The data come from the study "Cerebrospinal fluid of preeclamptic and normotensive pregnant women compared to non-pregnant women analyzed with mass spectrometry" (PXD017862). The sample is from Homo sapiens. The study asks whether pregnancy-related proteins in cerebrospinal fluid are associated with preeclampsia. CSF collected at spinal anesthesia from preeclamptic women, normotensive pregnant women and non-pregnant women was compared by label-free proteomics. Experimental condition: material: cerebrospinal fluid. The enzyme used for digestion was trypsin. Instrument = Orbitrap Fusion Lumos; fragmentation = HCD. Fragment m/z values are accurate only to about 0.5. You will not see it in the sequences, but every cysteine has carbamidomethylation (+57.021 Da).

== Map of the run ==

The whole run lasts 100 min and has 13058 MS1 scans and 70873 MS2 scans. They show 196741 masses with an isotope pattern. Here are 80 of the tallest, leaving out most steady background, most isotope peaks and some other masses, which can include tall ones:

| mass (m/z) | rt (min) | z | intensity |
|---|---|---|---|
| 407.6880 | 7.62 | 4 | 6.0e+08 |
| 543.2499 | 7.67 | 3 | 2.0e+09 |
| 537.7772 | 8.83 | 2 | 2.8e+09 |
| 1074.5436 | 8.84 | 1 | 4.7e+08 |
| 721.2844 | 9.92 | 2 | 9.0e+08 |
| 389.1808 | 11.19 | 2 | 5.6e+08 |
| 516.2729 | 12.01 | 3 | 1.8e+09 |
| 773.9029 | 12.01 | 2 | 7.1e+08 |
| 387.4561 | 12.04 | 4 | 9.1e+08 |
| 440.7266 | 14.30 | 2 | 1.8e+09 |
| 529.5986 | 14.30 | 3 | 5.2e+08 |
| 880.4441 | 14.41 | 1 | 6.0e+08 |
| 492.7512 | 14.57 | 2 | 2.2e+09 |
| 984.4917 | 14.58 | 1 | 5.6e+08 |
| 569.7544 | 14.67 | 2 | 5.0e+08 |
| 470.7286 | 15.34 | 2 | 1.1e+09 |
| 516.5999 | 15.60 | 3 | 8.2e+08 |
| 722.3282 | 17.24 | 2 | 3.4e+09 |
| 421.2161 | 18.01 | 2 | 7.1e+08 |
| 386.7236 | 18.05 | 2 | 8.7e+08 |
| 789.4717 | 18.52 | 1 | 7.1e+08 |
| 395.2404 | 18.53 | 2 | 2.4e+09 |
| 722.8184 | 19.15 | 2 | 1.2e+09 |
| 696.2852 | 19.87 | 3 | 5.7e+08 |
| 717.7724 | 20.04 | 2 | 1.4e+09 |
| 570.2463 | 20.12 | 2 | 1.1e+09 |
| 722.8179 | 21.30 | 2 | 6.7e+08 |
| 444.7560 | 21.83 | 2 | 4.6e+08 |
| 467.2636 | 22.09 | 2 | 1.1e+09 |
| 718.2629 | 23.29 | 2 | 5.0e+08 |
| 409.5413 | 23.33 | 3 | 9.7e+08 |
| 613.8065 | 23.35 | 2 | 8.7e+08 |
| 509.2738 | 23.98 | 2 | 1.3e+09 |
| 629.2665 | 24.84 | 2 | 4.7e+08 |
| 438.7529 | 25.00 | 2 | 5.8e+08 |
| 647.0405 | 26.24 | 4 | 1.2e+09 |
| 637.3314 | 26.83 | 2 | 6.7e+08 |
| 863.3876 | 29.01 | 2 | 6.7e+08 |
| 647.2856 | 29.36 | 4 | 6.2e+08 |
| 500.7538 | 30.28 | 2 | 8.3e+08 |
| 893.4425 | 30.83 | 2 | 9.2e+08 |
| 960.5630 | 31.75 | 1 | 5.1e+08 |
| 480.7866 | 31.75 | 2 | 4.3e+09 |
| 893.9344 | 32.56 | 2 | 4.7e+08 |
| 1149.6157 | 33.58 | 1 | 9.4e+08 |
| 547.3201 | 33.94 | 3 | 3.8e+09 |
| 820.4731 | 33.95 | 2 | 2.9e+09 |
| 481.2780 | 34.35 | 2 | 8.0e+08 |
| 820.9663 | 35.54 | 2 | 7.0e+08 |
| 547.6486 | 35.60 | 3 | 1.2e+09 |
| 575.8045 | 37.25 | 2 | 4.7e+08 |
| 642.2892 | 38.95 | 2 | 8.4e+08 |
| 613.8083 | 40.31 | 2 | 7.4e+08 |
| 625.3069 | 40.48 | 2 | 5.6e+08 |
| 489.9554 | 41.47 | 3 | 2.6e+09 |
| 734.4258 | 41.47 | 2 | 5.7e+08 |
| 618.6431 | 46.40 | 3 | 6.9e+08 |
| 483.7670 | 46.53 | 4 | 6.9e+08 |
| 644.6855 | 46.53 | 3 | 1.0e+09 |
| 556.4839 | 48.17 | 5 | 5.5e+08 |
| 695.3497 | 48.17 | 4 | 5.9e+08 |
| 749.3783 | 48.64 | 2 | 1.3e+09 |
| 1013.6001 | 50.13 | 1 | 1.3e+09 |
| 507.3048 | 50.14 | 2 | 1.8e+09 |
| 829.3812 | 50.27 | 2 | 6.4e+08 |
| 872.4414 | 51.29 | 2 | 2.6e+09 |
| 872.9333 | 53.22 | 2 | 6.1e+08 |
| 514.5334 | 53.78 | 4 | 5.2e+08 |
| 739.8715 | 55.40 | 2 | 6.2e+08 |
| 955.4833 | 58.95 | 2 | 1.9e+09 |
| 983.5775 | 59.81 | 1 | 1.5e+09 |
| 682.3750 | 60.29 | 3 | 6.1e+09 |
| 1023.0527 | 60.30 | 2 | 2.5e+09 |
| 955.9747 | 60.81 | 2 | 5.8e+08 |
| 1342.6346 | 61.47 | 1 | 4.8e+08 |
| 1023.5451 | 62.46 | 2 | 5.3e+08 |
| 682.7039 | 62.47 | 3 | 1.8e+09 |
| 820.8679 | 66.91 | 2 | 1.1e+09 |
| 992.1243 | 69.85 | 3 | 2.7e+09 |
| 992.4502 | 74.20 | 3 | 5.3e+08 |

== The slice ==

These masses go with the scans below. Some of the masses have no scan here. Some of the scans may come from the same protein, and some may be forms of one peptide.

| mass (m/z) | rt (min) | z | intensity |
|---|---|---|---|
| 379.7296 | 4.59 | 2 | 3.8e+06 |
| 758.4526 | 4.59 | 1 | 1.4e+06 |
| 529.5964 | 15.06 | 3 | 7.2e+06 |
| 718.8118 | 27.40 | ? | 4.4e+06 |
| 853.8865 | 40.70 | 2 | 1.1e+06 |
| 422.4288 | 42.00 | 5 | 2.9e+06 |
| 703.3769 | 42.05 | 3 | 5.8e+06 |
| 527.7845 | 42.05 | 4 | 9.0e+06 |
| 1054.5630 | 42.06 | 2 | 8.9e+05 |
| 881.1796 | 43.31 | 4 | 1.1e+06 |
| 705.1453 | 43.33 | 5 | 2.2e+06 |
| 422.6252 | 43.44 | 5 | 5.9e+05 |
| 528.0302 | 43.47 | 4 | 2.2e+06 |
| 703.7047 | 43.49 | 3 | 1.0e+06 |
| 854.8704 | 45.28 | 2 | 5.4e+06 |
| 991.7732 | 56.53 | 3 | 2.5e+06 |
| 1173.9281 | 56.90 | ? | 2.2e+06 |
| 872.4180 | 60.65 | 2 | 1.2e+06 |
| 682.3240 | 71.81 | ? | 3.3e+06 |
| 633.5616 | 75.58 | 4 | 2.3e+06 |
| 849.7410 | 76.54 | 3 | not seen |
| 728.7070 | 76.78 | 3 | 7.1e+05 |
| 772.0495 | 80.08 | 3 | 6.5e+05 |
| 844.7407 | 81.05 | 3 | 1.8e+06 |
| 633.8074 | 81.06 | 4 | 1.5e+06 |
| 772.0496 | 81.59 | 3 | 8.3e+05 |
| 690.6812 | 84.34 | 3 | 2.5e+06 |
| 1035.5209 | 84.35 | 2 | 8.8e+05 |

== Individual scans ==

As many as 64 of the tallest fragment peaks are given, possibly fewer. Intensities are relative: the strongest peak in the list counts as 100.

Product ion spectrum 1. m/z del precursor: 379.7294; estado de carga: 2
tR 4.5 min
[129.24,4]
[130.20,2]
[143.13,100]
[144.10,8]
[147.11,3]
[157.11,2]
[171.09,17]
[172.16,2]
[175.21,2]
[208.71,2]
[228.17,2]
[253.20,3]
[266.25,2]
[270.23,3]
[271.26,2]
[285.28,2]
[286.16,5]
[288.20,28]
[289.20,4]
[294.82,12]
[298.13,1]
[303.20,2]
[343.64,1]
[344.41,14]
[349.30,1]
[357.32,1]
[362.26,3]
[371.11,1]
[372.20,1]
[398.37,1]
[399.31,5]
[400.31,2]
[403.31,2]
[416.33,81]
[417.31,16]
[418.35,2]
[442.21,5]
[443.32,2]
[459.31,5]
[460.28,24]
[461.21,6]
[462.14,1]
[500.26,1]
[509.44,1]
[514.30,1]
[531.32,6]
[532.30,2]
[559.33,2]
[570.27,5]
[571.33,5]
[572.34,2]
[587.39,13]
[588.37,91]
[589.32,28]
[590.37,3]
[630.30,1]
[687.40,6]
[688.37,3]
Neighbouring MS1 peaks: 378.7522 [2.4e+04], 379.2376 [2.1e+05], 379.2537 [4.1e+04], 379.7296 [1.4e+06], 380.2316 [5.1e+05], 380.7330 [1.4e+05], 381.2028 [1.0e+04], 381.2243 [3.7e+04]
Match: AVGN[Deamidated]LRK
P(correct): 0.99
Source protein: Serotransferrin (TF, P02787)
Annotation: 147.11 is y_1 +K, 303.20 is y_2 +R, 416.33 is y_3 +L, 531.32 is y_4 +N[Deamidated], 588.37 is y_5 +G, 294.82 is y_5^2, 687.40 is y_6 +V, 344.41 is y_6^2, 171.09 is b_2 +AV, 286.16 is y_2-NH3, 399.31 is y_3-NH3, 571.33 is y_5-NH3, 143.13 is a_2, 400.31 is y_3-NH3+i, 417.31 is y_3+i, 532.30 is y_4+i, 572.34 is y_5-NH3+i, 589.32 is y_5+i, 688.37 is y_6+i

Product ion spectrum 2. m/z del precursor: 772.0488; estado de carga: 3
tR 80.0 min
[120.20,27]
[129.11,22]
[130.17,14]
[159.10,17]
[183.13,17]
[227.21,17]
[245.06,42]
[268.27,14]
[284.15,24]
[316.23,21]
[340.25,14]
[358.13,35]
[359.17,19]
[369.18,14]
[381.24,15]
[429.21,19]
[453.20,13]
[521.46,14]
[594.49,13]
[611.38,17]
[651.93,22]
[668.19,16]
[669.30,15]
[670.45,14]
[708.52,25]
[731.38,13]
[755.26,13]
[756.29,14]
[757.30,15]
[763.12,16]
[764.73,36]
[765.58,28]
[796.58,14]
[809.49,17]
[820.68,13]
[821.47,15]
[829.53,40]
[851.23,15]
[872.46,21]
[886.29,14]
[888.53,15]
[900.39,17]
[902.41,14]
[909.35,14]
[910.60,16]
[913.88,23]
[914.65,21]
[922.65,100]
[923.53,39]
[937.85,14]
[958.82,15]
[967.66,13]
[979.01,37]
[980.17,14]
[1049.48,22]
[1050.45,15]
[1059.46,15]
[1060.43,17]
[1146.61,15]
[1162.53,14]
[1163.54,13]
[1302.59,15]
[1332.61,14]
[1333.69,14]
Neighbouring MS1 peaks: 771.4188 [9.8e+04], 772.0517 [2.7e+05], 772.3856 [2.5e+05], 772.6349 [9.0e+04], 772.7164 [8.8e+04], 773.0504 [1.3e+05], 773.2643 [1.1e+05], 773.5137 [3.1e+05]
Match: EDLIWELLNQAQ[Deamidated]EHFGKDK
P(correct): 0.40
Also possible: EDLIWELLNQ[Deamidated]AQEHFGKDK (0.30); EDLIWELLN[Deamidated]QAQEHFGKDK (0.20)
Too few site-determining ions to place the modification firmly.
Source protein: Serotransferrin (TF, P02787)
Annotation (best match): 731.38 is y_6, 1060.43 is y_9 +AQ[Deamidated]E, 1302.59 is y_11 +NQ, 651.93 is y_11^2, 708.52 is y_12^2 +L, 764.73 is y_13^2 +L, 829.53 is y_14^2 +E, 922.65 is y_15^2 +W, 979.01 is y_16^2 +I, 245.06 is b_2 +ED, 358.13 is b_3 +L, 129.11 is y_1-H2O, 453.20 is b_4-H2O, 429.21 is y_4-H2O or y_11-H2O^3, 120.20 is immonium F, 159.10 is immonium W

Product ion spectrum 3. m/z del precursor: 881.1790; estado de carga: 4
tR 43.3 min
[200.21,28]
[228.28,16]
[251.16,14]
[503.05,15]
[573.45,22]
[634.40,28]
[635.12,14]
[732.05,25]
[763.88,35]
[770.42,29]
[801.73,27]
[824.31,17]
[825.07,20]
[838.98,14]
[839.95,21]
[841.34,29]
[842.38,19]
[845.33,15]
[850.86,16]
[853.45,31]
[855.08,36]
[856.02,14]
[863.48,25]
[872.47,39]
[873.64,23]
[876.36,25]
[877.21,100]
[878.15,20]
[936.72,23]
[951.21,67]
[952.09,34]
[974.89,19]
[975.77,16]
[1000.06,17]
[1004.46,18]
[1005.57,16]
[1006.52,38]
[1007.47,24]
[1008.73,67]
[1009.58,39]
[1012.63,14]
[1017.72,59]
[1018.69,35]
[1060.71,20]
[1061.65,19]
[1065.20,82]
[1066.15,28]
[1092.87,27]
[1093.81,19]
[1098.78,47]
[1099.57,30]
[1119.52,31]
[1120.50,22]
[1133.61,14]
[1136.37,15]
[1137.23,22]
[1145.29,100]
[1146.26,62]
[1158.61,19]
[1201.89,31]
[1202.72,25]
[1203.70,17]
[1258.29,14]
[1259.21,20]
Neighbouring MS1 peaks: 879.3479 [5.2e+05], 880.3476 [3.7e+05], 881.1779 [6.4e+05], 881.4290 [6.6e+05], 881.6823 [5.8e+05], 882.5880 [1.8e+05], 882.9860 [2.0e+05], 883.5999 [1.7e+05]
Match: NLNEKDYELLCLDGTRKPVEEYANCHLAR as its M+1 isotope
P(correct): 0.85
Source protein: Serotransferrin (TF, P02787)
Annotation: 770.42 is y_6, 841.34 is y_7 +A, 1004.46 is y_8 +Y, 1133.61 is y_9 +E, 951.21 is y_16^2, 1008.73 is y_17^2 +D, 1065.20 is y_18^2 +L, 1145.29 is y_19^2 +C, 763.88 is y_19^3, 1201.89 is y_20^2 +L, 1258.29 is y_21^2 +L, 936.72 is y_23^3 +YE, 974.89 is y_24^3 +D, 1017.72 is y_25^3 +K, 1060.71 is y_26^3 +E, 1098.78 is y_27^3 +N, 1006.52 is b_8, 1119.52 is b_9 +L, 1259.21 is b_21^2, 824.31 is y_7-NH3, 200.21 is a_2, 228.28 is b_2 or y_2-H2O, 842.38 is y_7+i, 1007.47 is b_8+i, 1120.50 is b_9+i

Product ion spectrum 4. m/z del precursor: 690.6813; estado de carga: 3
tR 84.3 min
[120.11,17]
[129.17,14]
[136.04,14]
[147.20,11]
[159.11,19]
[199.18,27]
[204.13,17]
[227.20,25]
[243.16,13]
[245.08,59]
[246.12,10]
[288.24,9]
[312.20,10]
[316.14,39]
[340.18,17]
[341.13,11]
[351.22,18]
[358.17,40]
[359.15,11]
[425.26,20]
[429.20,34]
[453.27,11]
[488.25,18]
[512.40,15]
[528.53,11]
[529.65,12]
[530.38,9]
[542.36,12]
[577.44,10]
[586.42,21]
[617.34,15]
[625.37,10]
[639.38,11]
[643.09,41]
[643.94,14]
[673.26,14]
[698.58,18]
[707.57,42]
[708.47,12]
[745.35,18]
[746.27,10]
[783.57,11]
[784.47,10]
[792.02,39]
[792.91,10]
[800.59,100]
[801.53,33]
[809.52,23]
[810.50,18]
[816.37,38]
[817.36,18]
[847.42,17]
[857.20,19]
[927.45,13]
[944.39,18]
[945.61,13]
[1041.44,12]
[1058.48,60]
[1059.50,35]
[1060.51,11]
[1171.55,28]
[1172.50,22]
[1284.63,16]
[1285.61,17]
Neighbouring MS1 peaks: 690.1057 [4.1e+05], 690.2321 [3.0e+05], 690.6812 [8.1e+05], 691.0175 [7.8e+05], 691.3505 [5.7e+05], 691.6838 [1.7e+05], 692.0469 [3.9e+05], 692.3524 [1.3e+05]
Match: EDLIWELLNQAQEHFGK
P(correct): 0.99
Source protein: Serotransferrin (TF, P02787)
Annotation: 147.20 is y_1 +K, 204.13 is y_2 +G, 351.22 is y_3 +F, 488.25 is y_4 +H, 617.34 is y_5 +E, 745.35 is y_6 +Q, 816.37 is y_7 +A, 944.39 is y_8 +Q, 1058.48 is y_9 +N, 529.65 is y_9^2, 1171.55 is y_10 +L, 586.42 is y_10^2, 1284.63 is y_11 +L, 643.09 is y_11^2, 429.20 is y_11^3, 707.57 is y_12^2 +E, 800.59 is y_13^2 +W, 857.20 is y_14^2 +I, 245.08 is b_2 +ED, 358.17 is b_3 +L, 792.02 is b_13^2, 129.17 is y_1-H2O, 927.45 is y_8-NH3, 1041.44 is y_9-NH3, 577.44 is y_10-H2O^2, 340.18 is b_3-H2O, 453.27 is b_4-H2O, 639.38 is b_5-H2O, 120.11 is immonium F, 159.11 is immonium W, 359.15 is b_3+i, 746.27 is y_6+i, 817.36 is y_7+i, 1059.50 is y_9+i, 1172.50 is y_10+i

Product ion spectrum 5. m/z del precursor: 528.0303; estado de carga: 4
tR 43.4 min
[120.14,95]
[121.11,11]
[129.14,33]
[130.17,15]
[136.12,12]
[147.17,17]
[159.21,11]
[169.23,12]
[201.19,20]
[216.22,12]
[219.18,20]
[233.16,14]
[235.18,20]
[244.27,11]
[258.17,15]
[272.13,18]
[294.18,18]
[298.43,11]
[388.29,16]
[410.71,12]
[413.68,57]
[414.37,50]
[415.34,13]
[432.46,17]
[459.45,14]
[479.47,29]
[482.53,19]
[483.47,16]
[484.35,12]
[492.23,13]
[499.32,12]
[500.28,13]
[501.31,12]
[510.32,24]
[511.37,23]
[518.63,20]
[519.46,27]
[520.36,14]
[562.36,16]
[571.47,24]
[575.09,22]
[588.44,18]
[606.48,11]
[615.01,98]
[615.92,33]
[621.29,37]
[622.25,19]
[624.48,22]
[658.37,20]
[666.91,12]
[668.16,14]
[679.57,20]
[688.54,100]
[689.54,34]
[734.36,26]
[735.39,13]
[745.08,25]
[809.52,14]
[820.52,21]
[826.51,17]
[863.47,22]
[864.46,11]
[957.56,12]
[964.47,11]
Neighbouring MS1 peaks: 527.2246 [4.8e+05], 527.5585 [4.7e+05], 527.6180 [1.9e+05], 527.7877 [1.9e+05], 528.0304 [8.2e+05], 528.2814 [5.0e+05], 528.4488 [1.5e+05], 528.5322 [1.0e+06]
Match: SKEFQ[Deamidated]LFSSPHGKDLLFK
P(correct): 0.98
Source protein: Serotransferrin (TF, P02787)
Annotation: 147.17 is y_1 +K, 294.18 is y_2 +F, 820.52 is y_7, 957.56 is y_8 +H, 479.47 is y_8^2, 571.47 is y_10^2 +SP, 615.01 is y_11^2 +S, 688.54 is y_12^2 +F, 745.08 is y_13^2 +L, 809.52 is y_14^2 +Q[Deamidated], 216.22 is b_2 +SK, 492.23 is b_4 +EF, 621.29 is b_5 +Q[Deamidated], 734.36 is b_6 +L, 129.14 is y_1-H2O, 863.47 is b_7-H2O, 120.14 is immonium F, 622.25 is b_5+i, 735.39 is b_6+i, 864.46 is b_7-H2O+i

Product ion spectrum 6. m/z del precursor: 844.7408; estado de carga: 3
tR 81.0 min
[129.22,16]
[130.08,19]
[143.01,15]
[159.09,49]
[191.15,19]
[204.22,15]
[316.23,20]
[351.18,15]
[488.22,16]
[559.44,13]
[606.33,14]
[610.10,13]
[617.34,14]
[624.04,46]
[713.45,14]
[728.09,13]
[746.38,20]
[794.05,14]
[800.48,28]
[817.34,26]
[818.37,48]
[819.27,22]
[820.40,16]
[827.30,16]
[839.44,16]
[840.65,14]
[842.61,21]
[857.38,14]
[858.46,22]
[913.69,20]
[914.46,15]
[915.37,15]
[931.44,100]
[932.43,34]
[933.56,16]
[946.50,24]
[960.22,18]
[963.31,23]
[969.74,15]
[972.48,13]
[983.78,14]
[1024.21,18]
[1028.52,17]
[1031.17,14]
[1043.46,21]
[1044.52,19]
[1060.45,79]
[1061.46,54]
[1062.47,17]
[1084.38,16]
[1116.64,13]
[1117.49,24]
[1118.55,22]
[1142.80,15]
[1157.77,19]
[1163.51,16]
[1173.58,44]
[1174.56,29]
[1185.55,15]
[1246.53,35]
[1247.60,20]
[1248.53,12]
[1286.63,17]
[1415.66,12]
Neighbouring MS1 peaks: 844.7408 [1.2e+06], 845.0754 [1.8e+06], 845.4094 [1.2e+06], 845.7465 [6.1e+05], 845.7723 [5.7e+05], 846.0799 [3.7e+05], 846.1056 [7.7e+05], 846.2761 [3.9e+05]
Relative to scan 4, this peptide measures about 462.18 Da heavier. Recurring here: that scan's y_2, y_3, y_4 and y_5.
Match: SMGGKEDLIWELLNQ[Deamidated]AQ[Deamidated]EHFGK
P(correct): 0.95
Source protein: Serotransferrin (TF, P02787)
Annotation: 204.22 is y_2 +GK, 351.18 is y_3 +F, 488.22 is y_4 +H, 617.34 is y_5 +E, 746.38 is y_6 +Q[Deamidated], 817.34 is y_7 +A, 946.50 is y_8 +Q[Deamidated], 1060.45 is y_9 +N, 1173.58 is y_10 +L, 1286.63 is y_11 +L, 1415.66 is y_12 +E, 610.10 is y_15^3 +LIW, 1157.77 is y_20^2, 818.37 is b_8, 931.44 is b_9 +I, 1117.49 is b_10 +W, 559.44 is b_10^2, 1246.53 is b_11 +E, 624.04 is b_11^2, 794.05 is b_14^2 +LLN, 130.08 is y_1-NH3, 1043.46 is y_9-NH3, 191.15 is a_2, 159.09 is immonium W, 819.27 is b_8+i, 932.43 is b_9+i, 1061.46 is y_9+i, 1174.56 is y_10+i, 1247.60 is b_11+i

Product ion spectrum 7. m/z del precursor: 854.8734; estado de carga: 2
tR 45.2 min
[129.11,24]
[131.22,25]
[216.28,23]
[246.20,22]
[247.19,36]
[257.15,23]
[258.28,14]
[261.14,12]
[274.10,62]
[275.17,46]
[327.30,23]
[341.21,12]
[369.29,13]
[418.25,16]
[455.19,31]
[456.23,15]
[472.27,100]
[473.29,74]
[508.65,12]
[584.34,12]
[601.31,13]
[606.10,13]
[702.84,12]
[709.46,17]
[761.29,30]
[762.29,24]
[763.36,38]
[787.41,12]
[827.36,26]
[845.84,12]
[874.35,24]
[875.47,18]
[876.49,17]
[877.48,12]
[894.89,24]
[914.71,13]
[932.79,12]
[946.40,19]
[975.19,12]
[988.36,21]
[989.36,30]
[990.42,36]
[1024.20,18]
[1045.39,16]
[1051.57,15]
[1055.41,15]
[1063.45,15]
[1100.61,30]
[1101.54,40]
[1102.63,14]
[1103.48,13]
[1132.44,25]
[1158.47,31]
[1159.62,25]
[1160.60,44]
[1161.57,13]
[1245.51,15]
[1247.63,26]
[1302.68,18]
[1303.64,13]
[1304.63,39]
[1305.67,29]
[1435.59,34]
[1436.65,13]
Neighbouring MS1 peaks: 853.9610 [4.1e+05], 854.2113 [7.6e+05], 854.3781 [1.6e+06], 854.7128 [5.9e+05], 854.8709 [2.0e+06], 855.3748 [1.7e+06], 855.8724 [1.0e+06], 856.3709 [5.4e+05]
Match: LCMGSGLN[Deamidated]LCEPN[Deamidated]NK
P(correct): 0.85
Also possible: LCMGSGLN[Deamidated]LCEPNN[Deamidated]K (0.10)
Too few site-determining ions to place the modification firmly.
Source protein: Serotransferrin (TF, P02787)
Annotation (best match): 261.14 is y_2 +NK, 473.29 is y_4 +PN[Deamidated], 762.29 is y_6 +CE, 990.42 is y_8 +N[Deamidated]L, 1103.48 is y_9 +L, 1160.60 is y_10 +G, 1247.63 is y_11 +S, 1304.63 is y_12 +G, 1435.59 is y_13 +M, 274.10 is b_2 +LC, 129.11 is y_1-H2O, 455.19 is y_4-H2O, 584.34 is y_5-H2O, 246.20 is a_2, 845.84 is prec-H2O^2, 1161.57 is y_10+i, 1305.67 is y_12+i, 1436.65 is y_13+i

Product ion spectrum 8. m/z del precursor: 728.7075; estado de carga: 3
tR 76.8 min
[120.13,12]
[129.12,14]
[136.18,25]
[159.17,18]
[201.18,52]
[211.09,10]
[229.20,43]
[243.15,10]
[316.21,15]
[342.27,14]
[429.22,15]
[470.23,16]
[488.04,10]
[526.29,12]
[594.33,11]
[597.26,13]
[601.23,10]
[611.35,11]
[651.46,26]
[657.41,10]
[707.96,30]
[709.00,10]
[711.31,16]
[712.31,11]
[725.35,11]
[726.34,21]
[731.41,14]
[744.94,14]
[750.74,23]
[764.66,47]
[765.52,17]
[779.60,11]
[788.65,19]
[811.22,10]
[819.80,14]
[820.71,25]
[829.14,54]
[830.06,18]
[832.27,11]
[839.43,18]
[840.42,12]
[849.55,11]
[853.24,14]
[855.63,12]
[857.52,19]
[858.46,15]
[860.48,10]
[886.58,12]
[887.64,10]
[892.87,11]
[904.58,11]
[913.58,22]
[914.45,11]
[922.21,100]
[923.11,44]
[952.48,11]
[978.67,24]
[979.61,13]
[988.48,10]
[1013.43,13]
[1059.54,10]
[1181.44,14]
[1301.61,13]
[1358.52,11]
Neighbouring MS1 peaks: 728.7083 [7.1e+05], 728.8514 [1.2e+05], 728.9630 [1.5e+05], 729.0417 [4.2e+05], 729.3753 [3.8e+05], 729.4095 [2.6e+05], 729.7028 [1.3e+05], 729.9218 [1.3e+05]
Match: DLIWELLNQAQEHFGKDK
P(correct): 0.99
Source protein: Serotransferrin (TF, P02787)
Annotation: 731.41 is y_6, 860.48 is y_7 +E, 988.48 is y_8 +Q, 1059.54 is y_9 +A, 1301.61 is y_11 +NQ, 651.46 is y_11^2, 707.96 is y_12^2 +L, 764.66 is y_13^2 +L, 829.14 is y_14^2 +E, 922.21 is y_15^2 +W, 978.67 is y_16^2 +I, 229.20 is b_2 +DL, 342.27 is b_3 +I, 657.41 is b_5 +WE, 129.12 is y_1-H2O, 211.09 is b_2-H2O, 201.18 is a_2, 594.33 is y_5 or y_10^2, 120.13 is immonium F, 159.17 is immonium W

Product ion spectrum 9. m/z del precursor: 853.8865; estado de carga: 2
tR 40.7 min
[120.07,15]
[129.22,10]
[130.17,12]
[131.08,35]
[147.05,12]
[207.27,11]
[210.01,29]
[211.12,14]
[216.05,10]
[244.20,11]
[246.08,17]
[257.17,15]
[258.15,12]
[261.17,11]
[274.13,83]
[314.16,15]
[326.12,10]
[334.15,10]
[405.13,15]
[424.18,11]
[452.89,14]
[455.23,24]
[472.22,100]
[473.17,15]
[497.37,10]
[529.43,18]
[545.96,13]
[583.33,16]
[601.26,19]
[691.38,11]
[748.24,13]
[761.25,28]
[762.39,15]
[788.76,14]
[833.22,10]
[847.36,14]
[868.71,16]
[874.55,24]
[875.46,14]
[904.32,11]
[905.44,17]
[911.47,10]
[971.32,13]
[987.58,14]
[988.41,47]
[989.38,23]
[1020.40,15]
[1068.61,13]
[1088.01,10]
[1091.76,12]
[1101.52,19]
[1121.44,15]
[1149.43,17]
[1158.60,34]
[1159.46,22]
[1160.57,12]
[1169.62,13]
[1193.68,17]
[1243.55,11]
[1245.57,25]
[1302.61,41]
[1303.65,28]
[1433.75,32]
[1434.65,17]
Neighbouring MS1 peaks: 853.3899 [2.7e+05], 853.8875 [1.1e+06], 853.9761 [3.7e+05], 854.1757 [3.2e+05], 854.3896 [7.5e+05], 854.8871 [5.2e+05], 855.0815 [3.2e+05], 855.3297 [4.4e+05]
Match: LCMGSGLNLCEPNNK
P(correct): 0.99
Source protein: Serotransferrin (TF, P02787)
Annotation: 147.05 is y_1 +K, 261.17 is y_2 +N, 472.22 is y_4 +PN, 601.26 is y_5 +E, 761.25 is y_6 +C, 988.41 is y_8 +NL, 1101.52 is y_9 +L, 1158.60 is y_10 +G, 1245.57 is y_11 +S, 1302.61 is y_12 +G, 1433.75 is y_13 +M, 274.13 is b_2 +LC, 405.13 is b_3 +M, 833.22 is b_8, 130.17 is y_1-NH3, 244.20 is y_2-NH3, 455.23 is y_4-NH3, 246.08 is a_2, 473.17 is y_4+i, 762.39 is y_6+i, 989.38 is y_8+i, 1159.46 is y_10+i, 1303.65 is y_12+i, 1434.65 is y_13+i

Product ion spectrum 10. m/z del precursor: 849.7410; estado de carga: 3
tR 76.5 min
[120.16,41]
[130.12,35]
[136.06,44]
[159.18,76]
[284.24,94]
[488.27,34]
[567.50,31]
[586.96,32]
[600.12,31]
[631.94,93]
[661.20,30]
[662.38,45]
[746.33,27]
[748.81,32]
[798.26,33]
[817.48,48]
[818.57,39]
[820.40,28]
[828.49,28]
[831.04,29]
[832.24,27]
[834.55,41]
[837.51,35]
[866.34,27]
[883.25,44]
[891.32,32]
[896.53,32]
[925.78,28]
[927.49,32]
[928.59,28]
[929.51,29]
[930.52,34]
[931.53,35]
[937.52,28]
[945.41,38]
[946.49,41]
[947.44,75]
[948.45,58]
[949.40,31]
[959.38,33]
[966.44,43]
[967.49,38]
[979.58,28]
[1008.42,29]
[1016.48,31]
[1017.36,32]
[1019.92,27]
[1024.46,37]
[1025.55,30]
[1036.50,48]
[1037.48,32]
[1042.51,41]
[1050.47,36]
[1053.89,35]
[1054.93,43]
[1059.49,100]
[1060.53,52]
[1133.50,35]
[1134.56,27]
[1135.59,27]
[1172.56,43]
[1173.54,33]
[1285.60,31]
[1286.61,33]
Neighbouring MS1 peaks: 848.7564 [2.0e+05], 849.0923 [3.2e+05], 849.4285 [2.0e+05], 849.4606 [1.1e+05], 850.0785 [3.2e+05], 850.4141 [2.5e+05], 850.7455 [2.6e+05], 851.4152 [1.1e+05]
Against scan 6, the neutral mass is about 15.00 Da heavier. Recurring here: that scan's y_4, y_6 and y_7. Shifted by that mass, divided by the ion's charge: that scan's b_11^2 to 631.94.
Match: SM[Oxidation]GGKEDLIWELLNQAQ[Deamidated]EHFGK
P(correct): 0.90
Source protein: Serotransferrin (TF, P02787)
Annotation: 488.27 is y_4, 746.33 is y_6 +Q[Deamidated]E, 817.48 is y_7 +A, 945.41 is y_8 +Q, 1059.49 is y_9 +N, 1172.56 is y_10 +L, 586.96 is y_10^2, 1285.60 is y_11 +L, 1036.50 is y_17^2, 947.44 is b_9, 1133.50 is b_10 +W, 567.50 is b_10^2, 631.94 is b_11^2 +E, 866.34 is b_15^2, 966.44 is b_17^2 +AQ[Deamidated], 929.51 is b_9-H2O, 120.16 is immonium F, 159.18 is immonium W, 948.45 is b_9+i, 1060.53 is y_9+i, 1134.56 is b_10+i, 1173.54 is y_10+i

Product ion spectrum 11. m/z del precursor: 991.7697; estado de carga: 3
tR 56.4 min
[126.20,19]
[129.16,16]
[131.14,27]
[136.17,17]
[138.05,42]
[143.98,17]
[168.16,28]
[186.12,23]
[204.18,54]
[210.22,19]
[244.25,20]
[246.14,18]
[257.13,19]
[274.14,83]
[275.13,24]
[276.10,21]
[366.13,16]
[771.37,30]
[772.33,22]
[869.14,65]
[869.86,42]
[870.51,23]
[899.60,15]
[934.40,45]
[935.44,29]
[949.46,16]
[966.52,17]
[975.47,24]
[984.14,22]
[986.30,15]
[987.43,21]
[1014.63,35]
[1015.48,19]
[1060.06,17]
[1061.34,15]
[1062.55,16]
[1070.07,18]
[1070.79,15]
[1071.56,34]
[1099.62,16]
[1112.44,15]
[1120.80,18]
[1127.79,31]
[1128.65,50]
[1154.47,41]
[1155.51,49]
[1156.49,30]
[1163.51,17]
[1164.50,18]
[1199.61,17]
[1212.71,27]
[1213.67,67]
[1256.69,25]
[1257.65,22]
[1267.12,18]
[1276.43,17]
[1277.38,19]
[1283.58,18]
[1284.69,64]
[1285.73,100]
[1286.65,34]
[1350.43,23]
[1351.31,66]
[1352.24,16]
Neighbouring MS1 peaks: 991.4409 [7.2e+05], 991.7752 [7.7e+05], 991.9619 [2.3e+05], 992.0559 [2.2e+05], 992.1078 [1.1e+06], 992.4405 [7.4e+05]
Match: LCMGSGLNLCEPN[Deamidated]N[Deamidated]KEGYYGYTGAFR
P(correct): 0.70
Source protein: Serotransferrin (TF, P02787), if the peptide is right
Annotation: 771.37 is y_7, 934.40 is y_8 +Y, 1154.47 is y_10 +GY, 1283.58 is y_11 +E, 869.86 is y_15^2, 1014.63 is y_17^2 +CE, 1070.79 is y_18^2 +L, 1127.79 is y_19^2 +N, 1256.69 is y_22^2 +SGL, 1350.43 is y_24^2 +MG, 274.14 is b_2 +LC, 246.14 is a_2, 136.17 is immonium Y, 935.44 is y_8+i

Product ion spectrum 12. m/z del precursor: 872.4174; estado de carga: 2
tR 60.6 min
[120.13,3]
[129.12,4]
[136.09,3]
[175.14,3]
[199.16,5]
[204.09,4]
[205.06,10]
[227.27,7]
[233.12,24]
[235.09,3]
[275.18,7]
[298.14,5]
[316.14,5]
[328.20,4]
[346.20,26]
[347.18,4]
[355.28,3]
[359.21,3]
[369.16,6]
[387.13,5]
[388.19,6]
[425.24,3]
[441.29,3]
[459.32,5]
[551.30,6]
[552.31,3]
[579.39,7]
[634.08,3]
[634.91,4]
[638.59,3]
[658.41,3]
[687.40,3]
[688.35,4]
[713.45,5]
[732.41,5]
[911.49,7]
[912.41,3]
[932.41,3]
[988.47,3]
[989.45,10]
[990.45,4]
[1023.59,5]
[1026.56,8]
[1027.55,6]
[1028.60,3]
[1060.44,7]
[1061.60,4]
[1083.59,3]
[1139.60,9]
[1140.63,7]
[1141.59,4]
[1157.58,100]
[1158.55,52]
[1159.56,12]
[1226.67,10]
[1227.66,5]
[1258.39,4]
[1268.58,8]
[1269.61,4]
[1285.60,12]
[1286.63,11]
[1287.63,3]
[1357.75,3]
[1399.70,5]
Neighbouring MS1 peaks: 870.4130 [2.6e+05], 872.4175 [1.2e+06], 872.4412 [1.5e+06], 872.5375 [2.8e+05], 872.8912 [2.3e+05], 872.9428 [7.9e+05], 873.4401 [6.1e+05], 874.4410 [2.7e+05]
Match: EADAMSLDGGFVYIAGK
P(correct): 0.90
Source protein: Serotransferrin (TF, P02787)
Annotation: 204.09 is y_2 +GK, 275.18 is y_3 +A, 388.19 is y_4 +I, 551.30 is y_5 +Y, 911.49 is y_9, 1026.56 is y_10 +D, 1139.60 is y_11 +L, 1226.67 is y_12 +S, 1357.75 is y_13 +M, 316.14 is b_3 +EAD, 387.13 is b_4 +A, 129.12 is y_1-H2O, 298.14 is b_3-H2O, 369.16 is b_4-H2O, 359.21 is a_4, 120.13 is immonium F, 136.09 is immonium Y, 552.31 is y_5+i, 912.41 is y_9+i, 1027.55 is y_10+i, 1140.63 is y_11+i, 1227.66 is y_12+i

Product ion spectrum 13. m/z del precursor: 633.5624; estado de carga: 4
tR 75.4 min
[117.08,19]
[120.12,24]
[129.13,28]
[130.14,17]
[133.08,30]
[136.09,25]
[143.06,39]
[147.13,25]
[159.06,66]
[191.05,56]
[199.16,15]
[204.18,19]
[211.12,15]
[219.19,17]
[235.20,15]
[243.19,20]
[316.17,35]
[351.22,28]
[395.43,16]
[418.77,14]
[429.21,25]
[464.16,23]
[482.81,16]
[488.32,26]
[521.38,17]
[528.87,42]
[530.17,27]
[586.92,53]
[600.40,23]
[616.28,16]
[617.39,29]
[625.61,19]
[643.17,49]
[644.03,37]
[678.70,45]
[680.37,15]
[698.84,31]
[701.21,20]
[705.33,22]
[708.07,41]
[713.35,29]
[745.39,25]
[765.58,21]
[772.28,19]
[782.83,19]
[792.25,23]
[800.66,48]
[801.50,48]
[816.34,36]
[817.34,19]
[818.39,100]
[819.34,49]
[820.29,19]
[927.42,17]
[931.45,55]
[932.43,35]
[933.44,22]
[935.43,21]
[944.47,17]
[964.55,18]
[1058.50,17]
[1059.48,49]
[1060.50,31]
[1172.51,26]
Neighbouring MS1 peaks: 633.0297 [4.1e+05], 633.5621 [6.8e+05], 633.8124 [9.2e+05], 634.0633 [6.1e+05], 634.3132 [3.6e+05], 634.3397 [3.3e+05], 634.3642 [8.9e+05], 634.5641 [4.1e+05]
Against scan 6, this peptide measures about 0.98 Da lighter. Shared peaks include that scan's b_8, b_9, y_2, y_3, y_4 and y_5.
Match: SMGGKEDLIWELLN[Deamidated]QAQEHFGK
P(correct): 0.80
Also possible: SMGGKEDLIWELLNQ[Deamidated]AQEHFGK (0.15)
Too few site-determining ions to place the modification firmly.
Source protein: Serotransferrin (TF, P02787)
Annotation (best match): 147.13 is y_1 +K, 204.18 is y_2 +G, 351.22 is y_3 +F, 488.32 is y_4 +H, 617.39 is y_5 +E, 745.39 is y_6 +Q, 816.34 is y_7 +A, 944.47 is y_8 +Q, 1059.48 is y_9 +N[Deamidated], 1172.51 is y_10 +L, 586.92 is y_10^2, 643.17 is y_11^2 +L, 708.07 is y_12^2 +E, 800.66 is y_13^2 +W, 219.19 is b_2 +SM, 705.33 is b_7, 818.39 is b_8 +L, 931.45 is b_9 +I, 680.37 is b_12^2 +WEL, 129.13 is y_1-H2O, 927.42 is y_8-NH3, 191.05 is a_2, 120.12 is immonium F, 159.06 is immonium W, 817.34 is y_7+i, 819.34 is b_8+i, 932.43 is b_9+i, 1060.50 is y_9+i

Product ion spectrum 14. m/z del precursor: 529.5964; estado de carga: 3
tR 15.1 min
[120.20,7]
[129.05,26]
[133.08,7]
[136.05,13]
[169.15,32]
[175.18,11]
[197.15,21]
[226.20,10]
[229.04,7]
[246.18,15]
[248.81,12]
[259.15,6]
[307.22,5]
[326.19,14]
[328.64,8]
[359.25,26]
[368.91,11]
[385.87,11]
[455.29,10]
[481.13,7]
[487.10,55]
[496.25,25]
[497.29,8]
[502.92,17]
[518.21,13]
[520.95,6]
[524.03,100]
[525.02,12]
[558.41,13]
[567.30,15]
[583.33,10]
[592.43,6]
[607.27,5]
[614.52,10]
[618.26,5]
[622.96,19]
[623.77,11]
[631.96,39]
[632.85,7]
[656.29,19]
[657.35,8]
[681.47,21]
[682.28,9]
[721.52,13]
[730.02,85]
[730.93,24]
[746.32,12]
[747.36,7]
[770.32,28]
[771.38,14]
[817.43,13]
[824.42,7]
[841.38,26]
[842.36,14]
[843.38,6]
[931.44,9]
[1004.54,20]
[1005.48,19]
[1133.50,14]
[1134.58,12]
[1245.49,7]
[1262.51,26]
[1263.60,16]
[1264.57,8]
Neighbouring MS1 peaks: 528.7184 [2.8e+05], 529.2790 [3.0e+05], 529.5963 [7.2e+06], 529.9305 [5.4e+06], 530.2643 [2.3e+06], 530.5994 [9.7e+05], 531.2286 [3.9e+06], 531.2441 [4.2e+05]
Match: KPVEEYANCHLAR
P(correct): 0.99
Source protein: Serotransferrin (TF, P02787)
Annotation: 175.18 is y_1 +R, 246.18 is y_2 +A, 359.25 is y_3 +L, 496.25 is y_4 +H, 248.81 is y_4^2, 656.29 is y_5 +C, 328.64 is y_5^2, 770.32 is y_6 +N, 385.87 is y_6^2, 841.38 is y_7 +A, 1004.54 is y_8 +Y, 502.92 is y_8^2, 1133.50 is y_9 +E, 567.30 is y_9^2, 1262.51 is y_10 +E, 631.96 is y_10^2, 681.47 is y_11^2 +V, 730.02 is y_12^2 +P, 487.10 is y_12^3, 226.20 is b_2 +KP, 583.33 is b_5 +VEE, 746.32 is b_6 +Y, 817.43 is b_7 +A, 931.44 is b_8 +N, 229.04 is y_2-NH3, 824.42 is y_7-NH3, 558.41 is y_9-H2O^2, 1245.49 is y_10-NH3, 622.96 is y_10-H2O^2, 307.22 is b_3-H2O, 136.05 is immonium Y, 497.29 is y_4+i, 657.35 is y_5+i, 747.36 is b_6+i, 771.38 is y_6+i, 842.36 is y_7+i, 1134.58 is y_9+i, 1263.60 is y_10+i

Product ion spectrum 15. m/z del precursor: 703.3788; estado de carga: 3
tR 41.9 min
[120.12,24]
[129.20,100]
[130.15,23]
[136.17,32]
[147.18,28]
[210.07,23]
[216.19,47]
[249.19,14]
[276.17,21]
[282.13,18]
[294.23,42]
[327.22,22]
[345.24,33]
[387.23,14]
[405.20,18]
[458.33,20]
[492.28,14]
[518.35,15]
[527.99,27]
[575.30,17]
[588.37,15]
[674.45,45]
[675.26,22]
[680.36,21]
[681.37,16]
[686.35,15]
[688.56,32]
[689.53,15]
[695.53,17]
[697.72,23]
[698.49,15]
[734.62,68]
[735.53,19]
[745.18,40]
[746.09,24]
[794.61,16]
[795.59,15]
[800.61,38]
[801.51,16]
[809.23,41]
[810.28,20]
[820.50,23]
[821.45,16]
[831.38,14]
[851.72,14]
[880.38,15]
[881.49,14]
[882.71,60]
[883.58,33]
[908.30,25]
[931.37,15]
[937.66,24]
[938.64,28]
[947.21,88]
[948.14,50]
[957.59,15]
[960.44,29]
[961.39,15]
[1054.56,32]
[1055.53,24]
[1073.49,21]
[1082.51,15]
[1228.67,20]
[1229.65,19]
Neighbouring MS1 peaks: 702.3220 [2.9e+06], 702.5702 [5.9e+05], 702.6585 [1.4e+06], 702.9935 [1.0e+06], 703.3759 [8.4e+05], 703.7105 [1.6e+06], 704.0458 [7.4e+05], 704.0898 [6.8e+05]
Compared with scan 5, the neutral mass is about 0.98 Da lighter. Recurring here: scan 5's b_4, y_1, y_2, y_7, y_8, y_12^2, y_13^2 and y_14^2.
Match: SKEFQLFSSPHGKDLLFK
P(correct): 0.99
Source protein: Serotransferrin (TF, P02787)
Annotation: 147.18 is y_1 +K, 294.23 is y_2 +F, 820.50 is y_7, 957.59 is y_8 +H, 1228.67 is y_11 +SSP, 688.56 is y_12^2 +F, 745.18 is y_13^2 +L, 809.23 is y_14^2 +Q, 882.71 is y_15^2 +F, 947.21 is y_16^2 +E, 674.45 is y_17^3 +K, 216.19 is b_2 +SK, 345.24 is b_3 +E, 492.28 is b_4 +F, 880.38 is b_7 +QLF, 851.72 is b_15^2, 908.30 is b_16^2 +L, 129.20 is y_1-H2O, 276.17 is y_2-H2O, 327.22 is b_3-H2O, 527.99 is y_9^2 or b_9^2, 1054.56 is b_9 or y_9, 697.72 is prec-H2O^3, 120.12 is immonium F, 821.45 is y_7+i, 1229.65 is y_11+i

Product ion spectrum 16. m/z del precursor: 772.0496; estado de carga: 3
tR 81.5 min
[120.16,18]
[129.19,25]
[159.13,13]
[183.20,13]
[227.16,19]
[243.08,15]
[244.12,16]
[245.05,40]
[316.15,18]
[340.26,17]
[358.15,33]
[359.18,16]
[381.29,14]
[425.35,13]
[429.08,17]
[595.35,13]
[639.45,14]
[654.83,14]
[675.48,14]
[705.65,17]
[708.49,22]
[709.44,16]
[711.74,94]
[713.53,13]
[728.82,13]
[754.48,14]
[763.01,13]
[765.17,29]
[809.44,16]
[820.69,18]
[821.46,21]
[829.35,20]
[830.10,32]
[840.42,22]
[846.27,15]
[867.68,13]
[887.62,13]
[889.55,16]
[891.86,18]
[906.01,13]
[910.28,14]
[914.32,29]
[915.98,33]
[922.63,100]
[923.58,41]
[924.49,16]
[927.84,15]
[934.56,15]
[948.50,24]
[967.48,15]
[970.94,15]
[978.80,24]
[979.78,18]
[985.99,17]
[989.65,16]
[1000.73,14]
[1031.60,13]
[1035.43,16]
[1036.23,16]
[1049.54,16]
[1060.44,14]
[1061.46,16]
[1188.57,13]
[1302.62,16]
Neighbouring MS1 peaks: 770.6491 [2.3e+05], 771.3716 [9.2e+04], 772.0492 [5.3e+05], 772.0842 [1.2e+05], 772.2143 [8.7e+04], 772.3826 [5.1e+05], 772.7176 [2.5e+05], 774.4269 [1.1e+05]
Match: EDLIWELLNQAQ[Deamidated]EHFGKDK
P(correct): 0.40
Source protein: Serotransferrin (TF, P02787), if the peptide is right
Annotation: 989.65 is y_8, 1060.44 is y_9 +A, 1188.57 is y_10 +Q, 1302.62 is y_11 +N, 708.49 is y_12^2 +L, 765.17 is y_13^2 +L, 829.35 is y_14^2 +E, 922.63 is y_15^2 +W, 1035.43 is y_17^2 +LI, 245.05 is b_2 +ED, 358.15 is b_3 +L, 934.56 is b_15^2, 129.19 is y_1-H2O, 244.12 is y_2-H2O, 227.16 is b_2-H2O, 120.16 is immonium F, 159.13 is immonium W

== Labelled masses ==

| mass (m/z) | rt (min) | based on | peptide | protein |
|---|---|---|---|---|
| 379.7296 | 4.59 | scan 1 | AVGN[Deamidated]LRK | TF |
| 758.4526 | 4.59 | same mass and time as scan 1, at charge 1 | AVGN[Deamidated]LRK | TF |
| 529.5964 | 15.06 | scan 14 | KPVEEYANCHLAR | TF |
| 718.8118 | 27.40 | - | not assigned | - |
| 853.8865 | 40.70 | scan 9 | LCMGSGLNLCEPNNK | TF |
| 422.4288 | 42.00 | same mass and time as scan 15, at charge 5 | SKEFQLFSSPHGKDLLFK | TF |
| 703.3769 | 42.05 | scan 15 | SKEFQLFSSPHGKDLLFK | TF |
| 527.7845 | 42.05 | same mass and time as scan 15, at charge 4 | SKEFQLFSSPHGKDLLFK | TF |
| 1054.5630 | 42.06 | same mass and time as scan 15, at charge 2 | SKEFQLFSSPHGKDLLFK | TF |
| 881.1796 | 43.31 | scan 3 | NLNEKDYELLCLDGTRKPVEEYANCHLAR as its M+1 isotope | TF |
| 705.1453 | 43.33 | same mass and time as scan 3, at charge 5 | NLNEKDYELLCLDGTRKPVEEYANCHLAR as its M+1 isotope | TF |
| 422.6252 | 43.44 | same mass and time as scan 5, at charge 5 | SKEFQ[Deamidated]LFSSPHGKDLLFK | TF |
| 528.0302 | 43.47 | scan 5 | SKEFQ[Deamidated]LFSSPHGKDLLFK | TF |
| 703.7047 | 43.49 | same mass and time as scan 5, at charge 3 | SKEFQ[Deamidated]LFSSPHGKDLLFK | TF |
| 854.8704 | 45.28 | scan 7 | LCMGSGLN[Deamidated]LCEPN[Deamidated]NK (site uncertain) | TF |
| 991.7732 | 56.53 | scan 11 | LCMGSGLNLCEPN[Deamidated]N[Deamidated]KEGYYGYTGAFR (uncertain) | TF, if the peptide is right |
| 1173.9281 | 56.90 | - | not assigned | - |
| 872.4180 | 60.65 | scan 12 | EADAMSLDGGFVYIAGK | TF |
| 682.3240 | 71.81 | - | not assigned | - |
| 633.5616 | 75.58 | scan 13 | SMGGKEDLIWELLN[Deamidated]QAQEHFGK (site uncertain) | TF |
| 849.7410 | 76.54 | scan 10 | SM[Oxidation]GGKEDLIWELLNQAQ[Deamidated]EHFGK | TF |
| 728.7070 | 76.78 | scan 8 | DLIWELLNQAQEHFGKDK | TF |
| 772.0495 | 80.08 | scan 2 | EDLIWELLNQAQ[Deamidated]EHFGKDK (site uncertain) | TF |
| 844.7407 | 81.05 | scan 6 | SMGGKEDLIWELLNQ[Deamidated]AQ[Deamidated]EHFGK | TF |
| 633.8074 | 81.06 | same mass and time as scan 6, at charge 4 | SMGGKEDLIWELLNQ[Deamidated]AQ[Deamidated]EHFGK | TF |
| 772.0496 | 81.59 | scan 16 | EDLIWELLNQAQ[Deamidated]EHFGKDK (only a guess) | TF, if the peptide is right |
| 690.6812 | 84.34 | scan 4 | EDLIWELLNQAQEHFGK | TF |
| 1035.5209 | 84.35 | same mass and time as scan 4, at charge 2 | EDLIWELLNQAQEHFGK | TF |

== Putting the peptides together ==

- Scans 1, 2, 3, 4, 5, 6, 7, 8, 9, 10, 12, 13, 14 and 15: 10 peptides of Serotransferrin (TF, P02787). These scans cover residues 274-315, 404-420, 516-530, 572-600 and 677-683 of its 698 residues. Scans 11 and 16 may belong here too.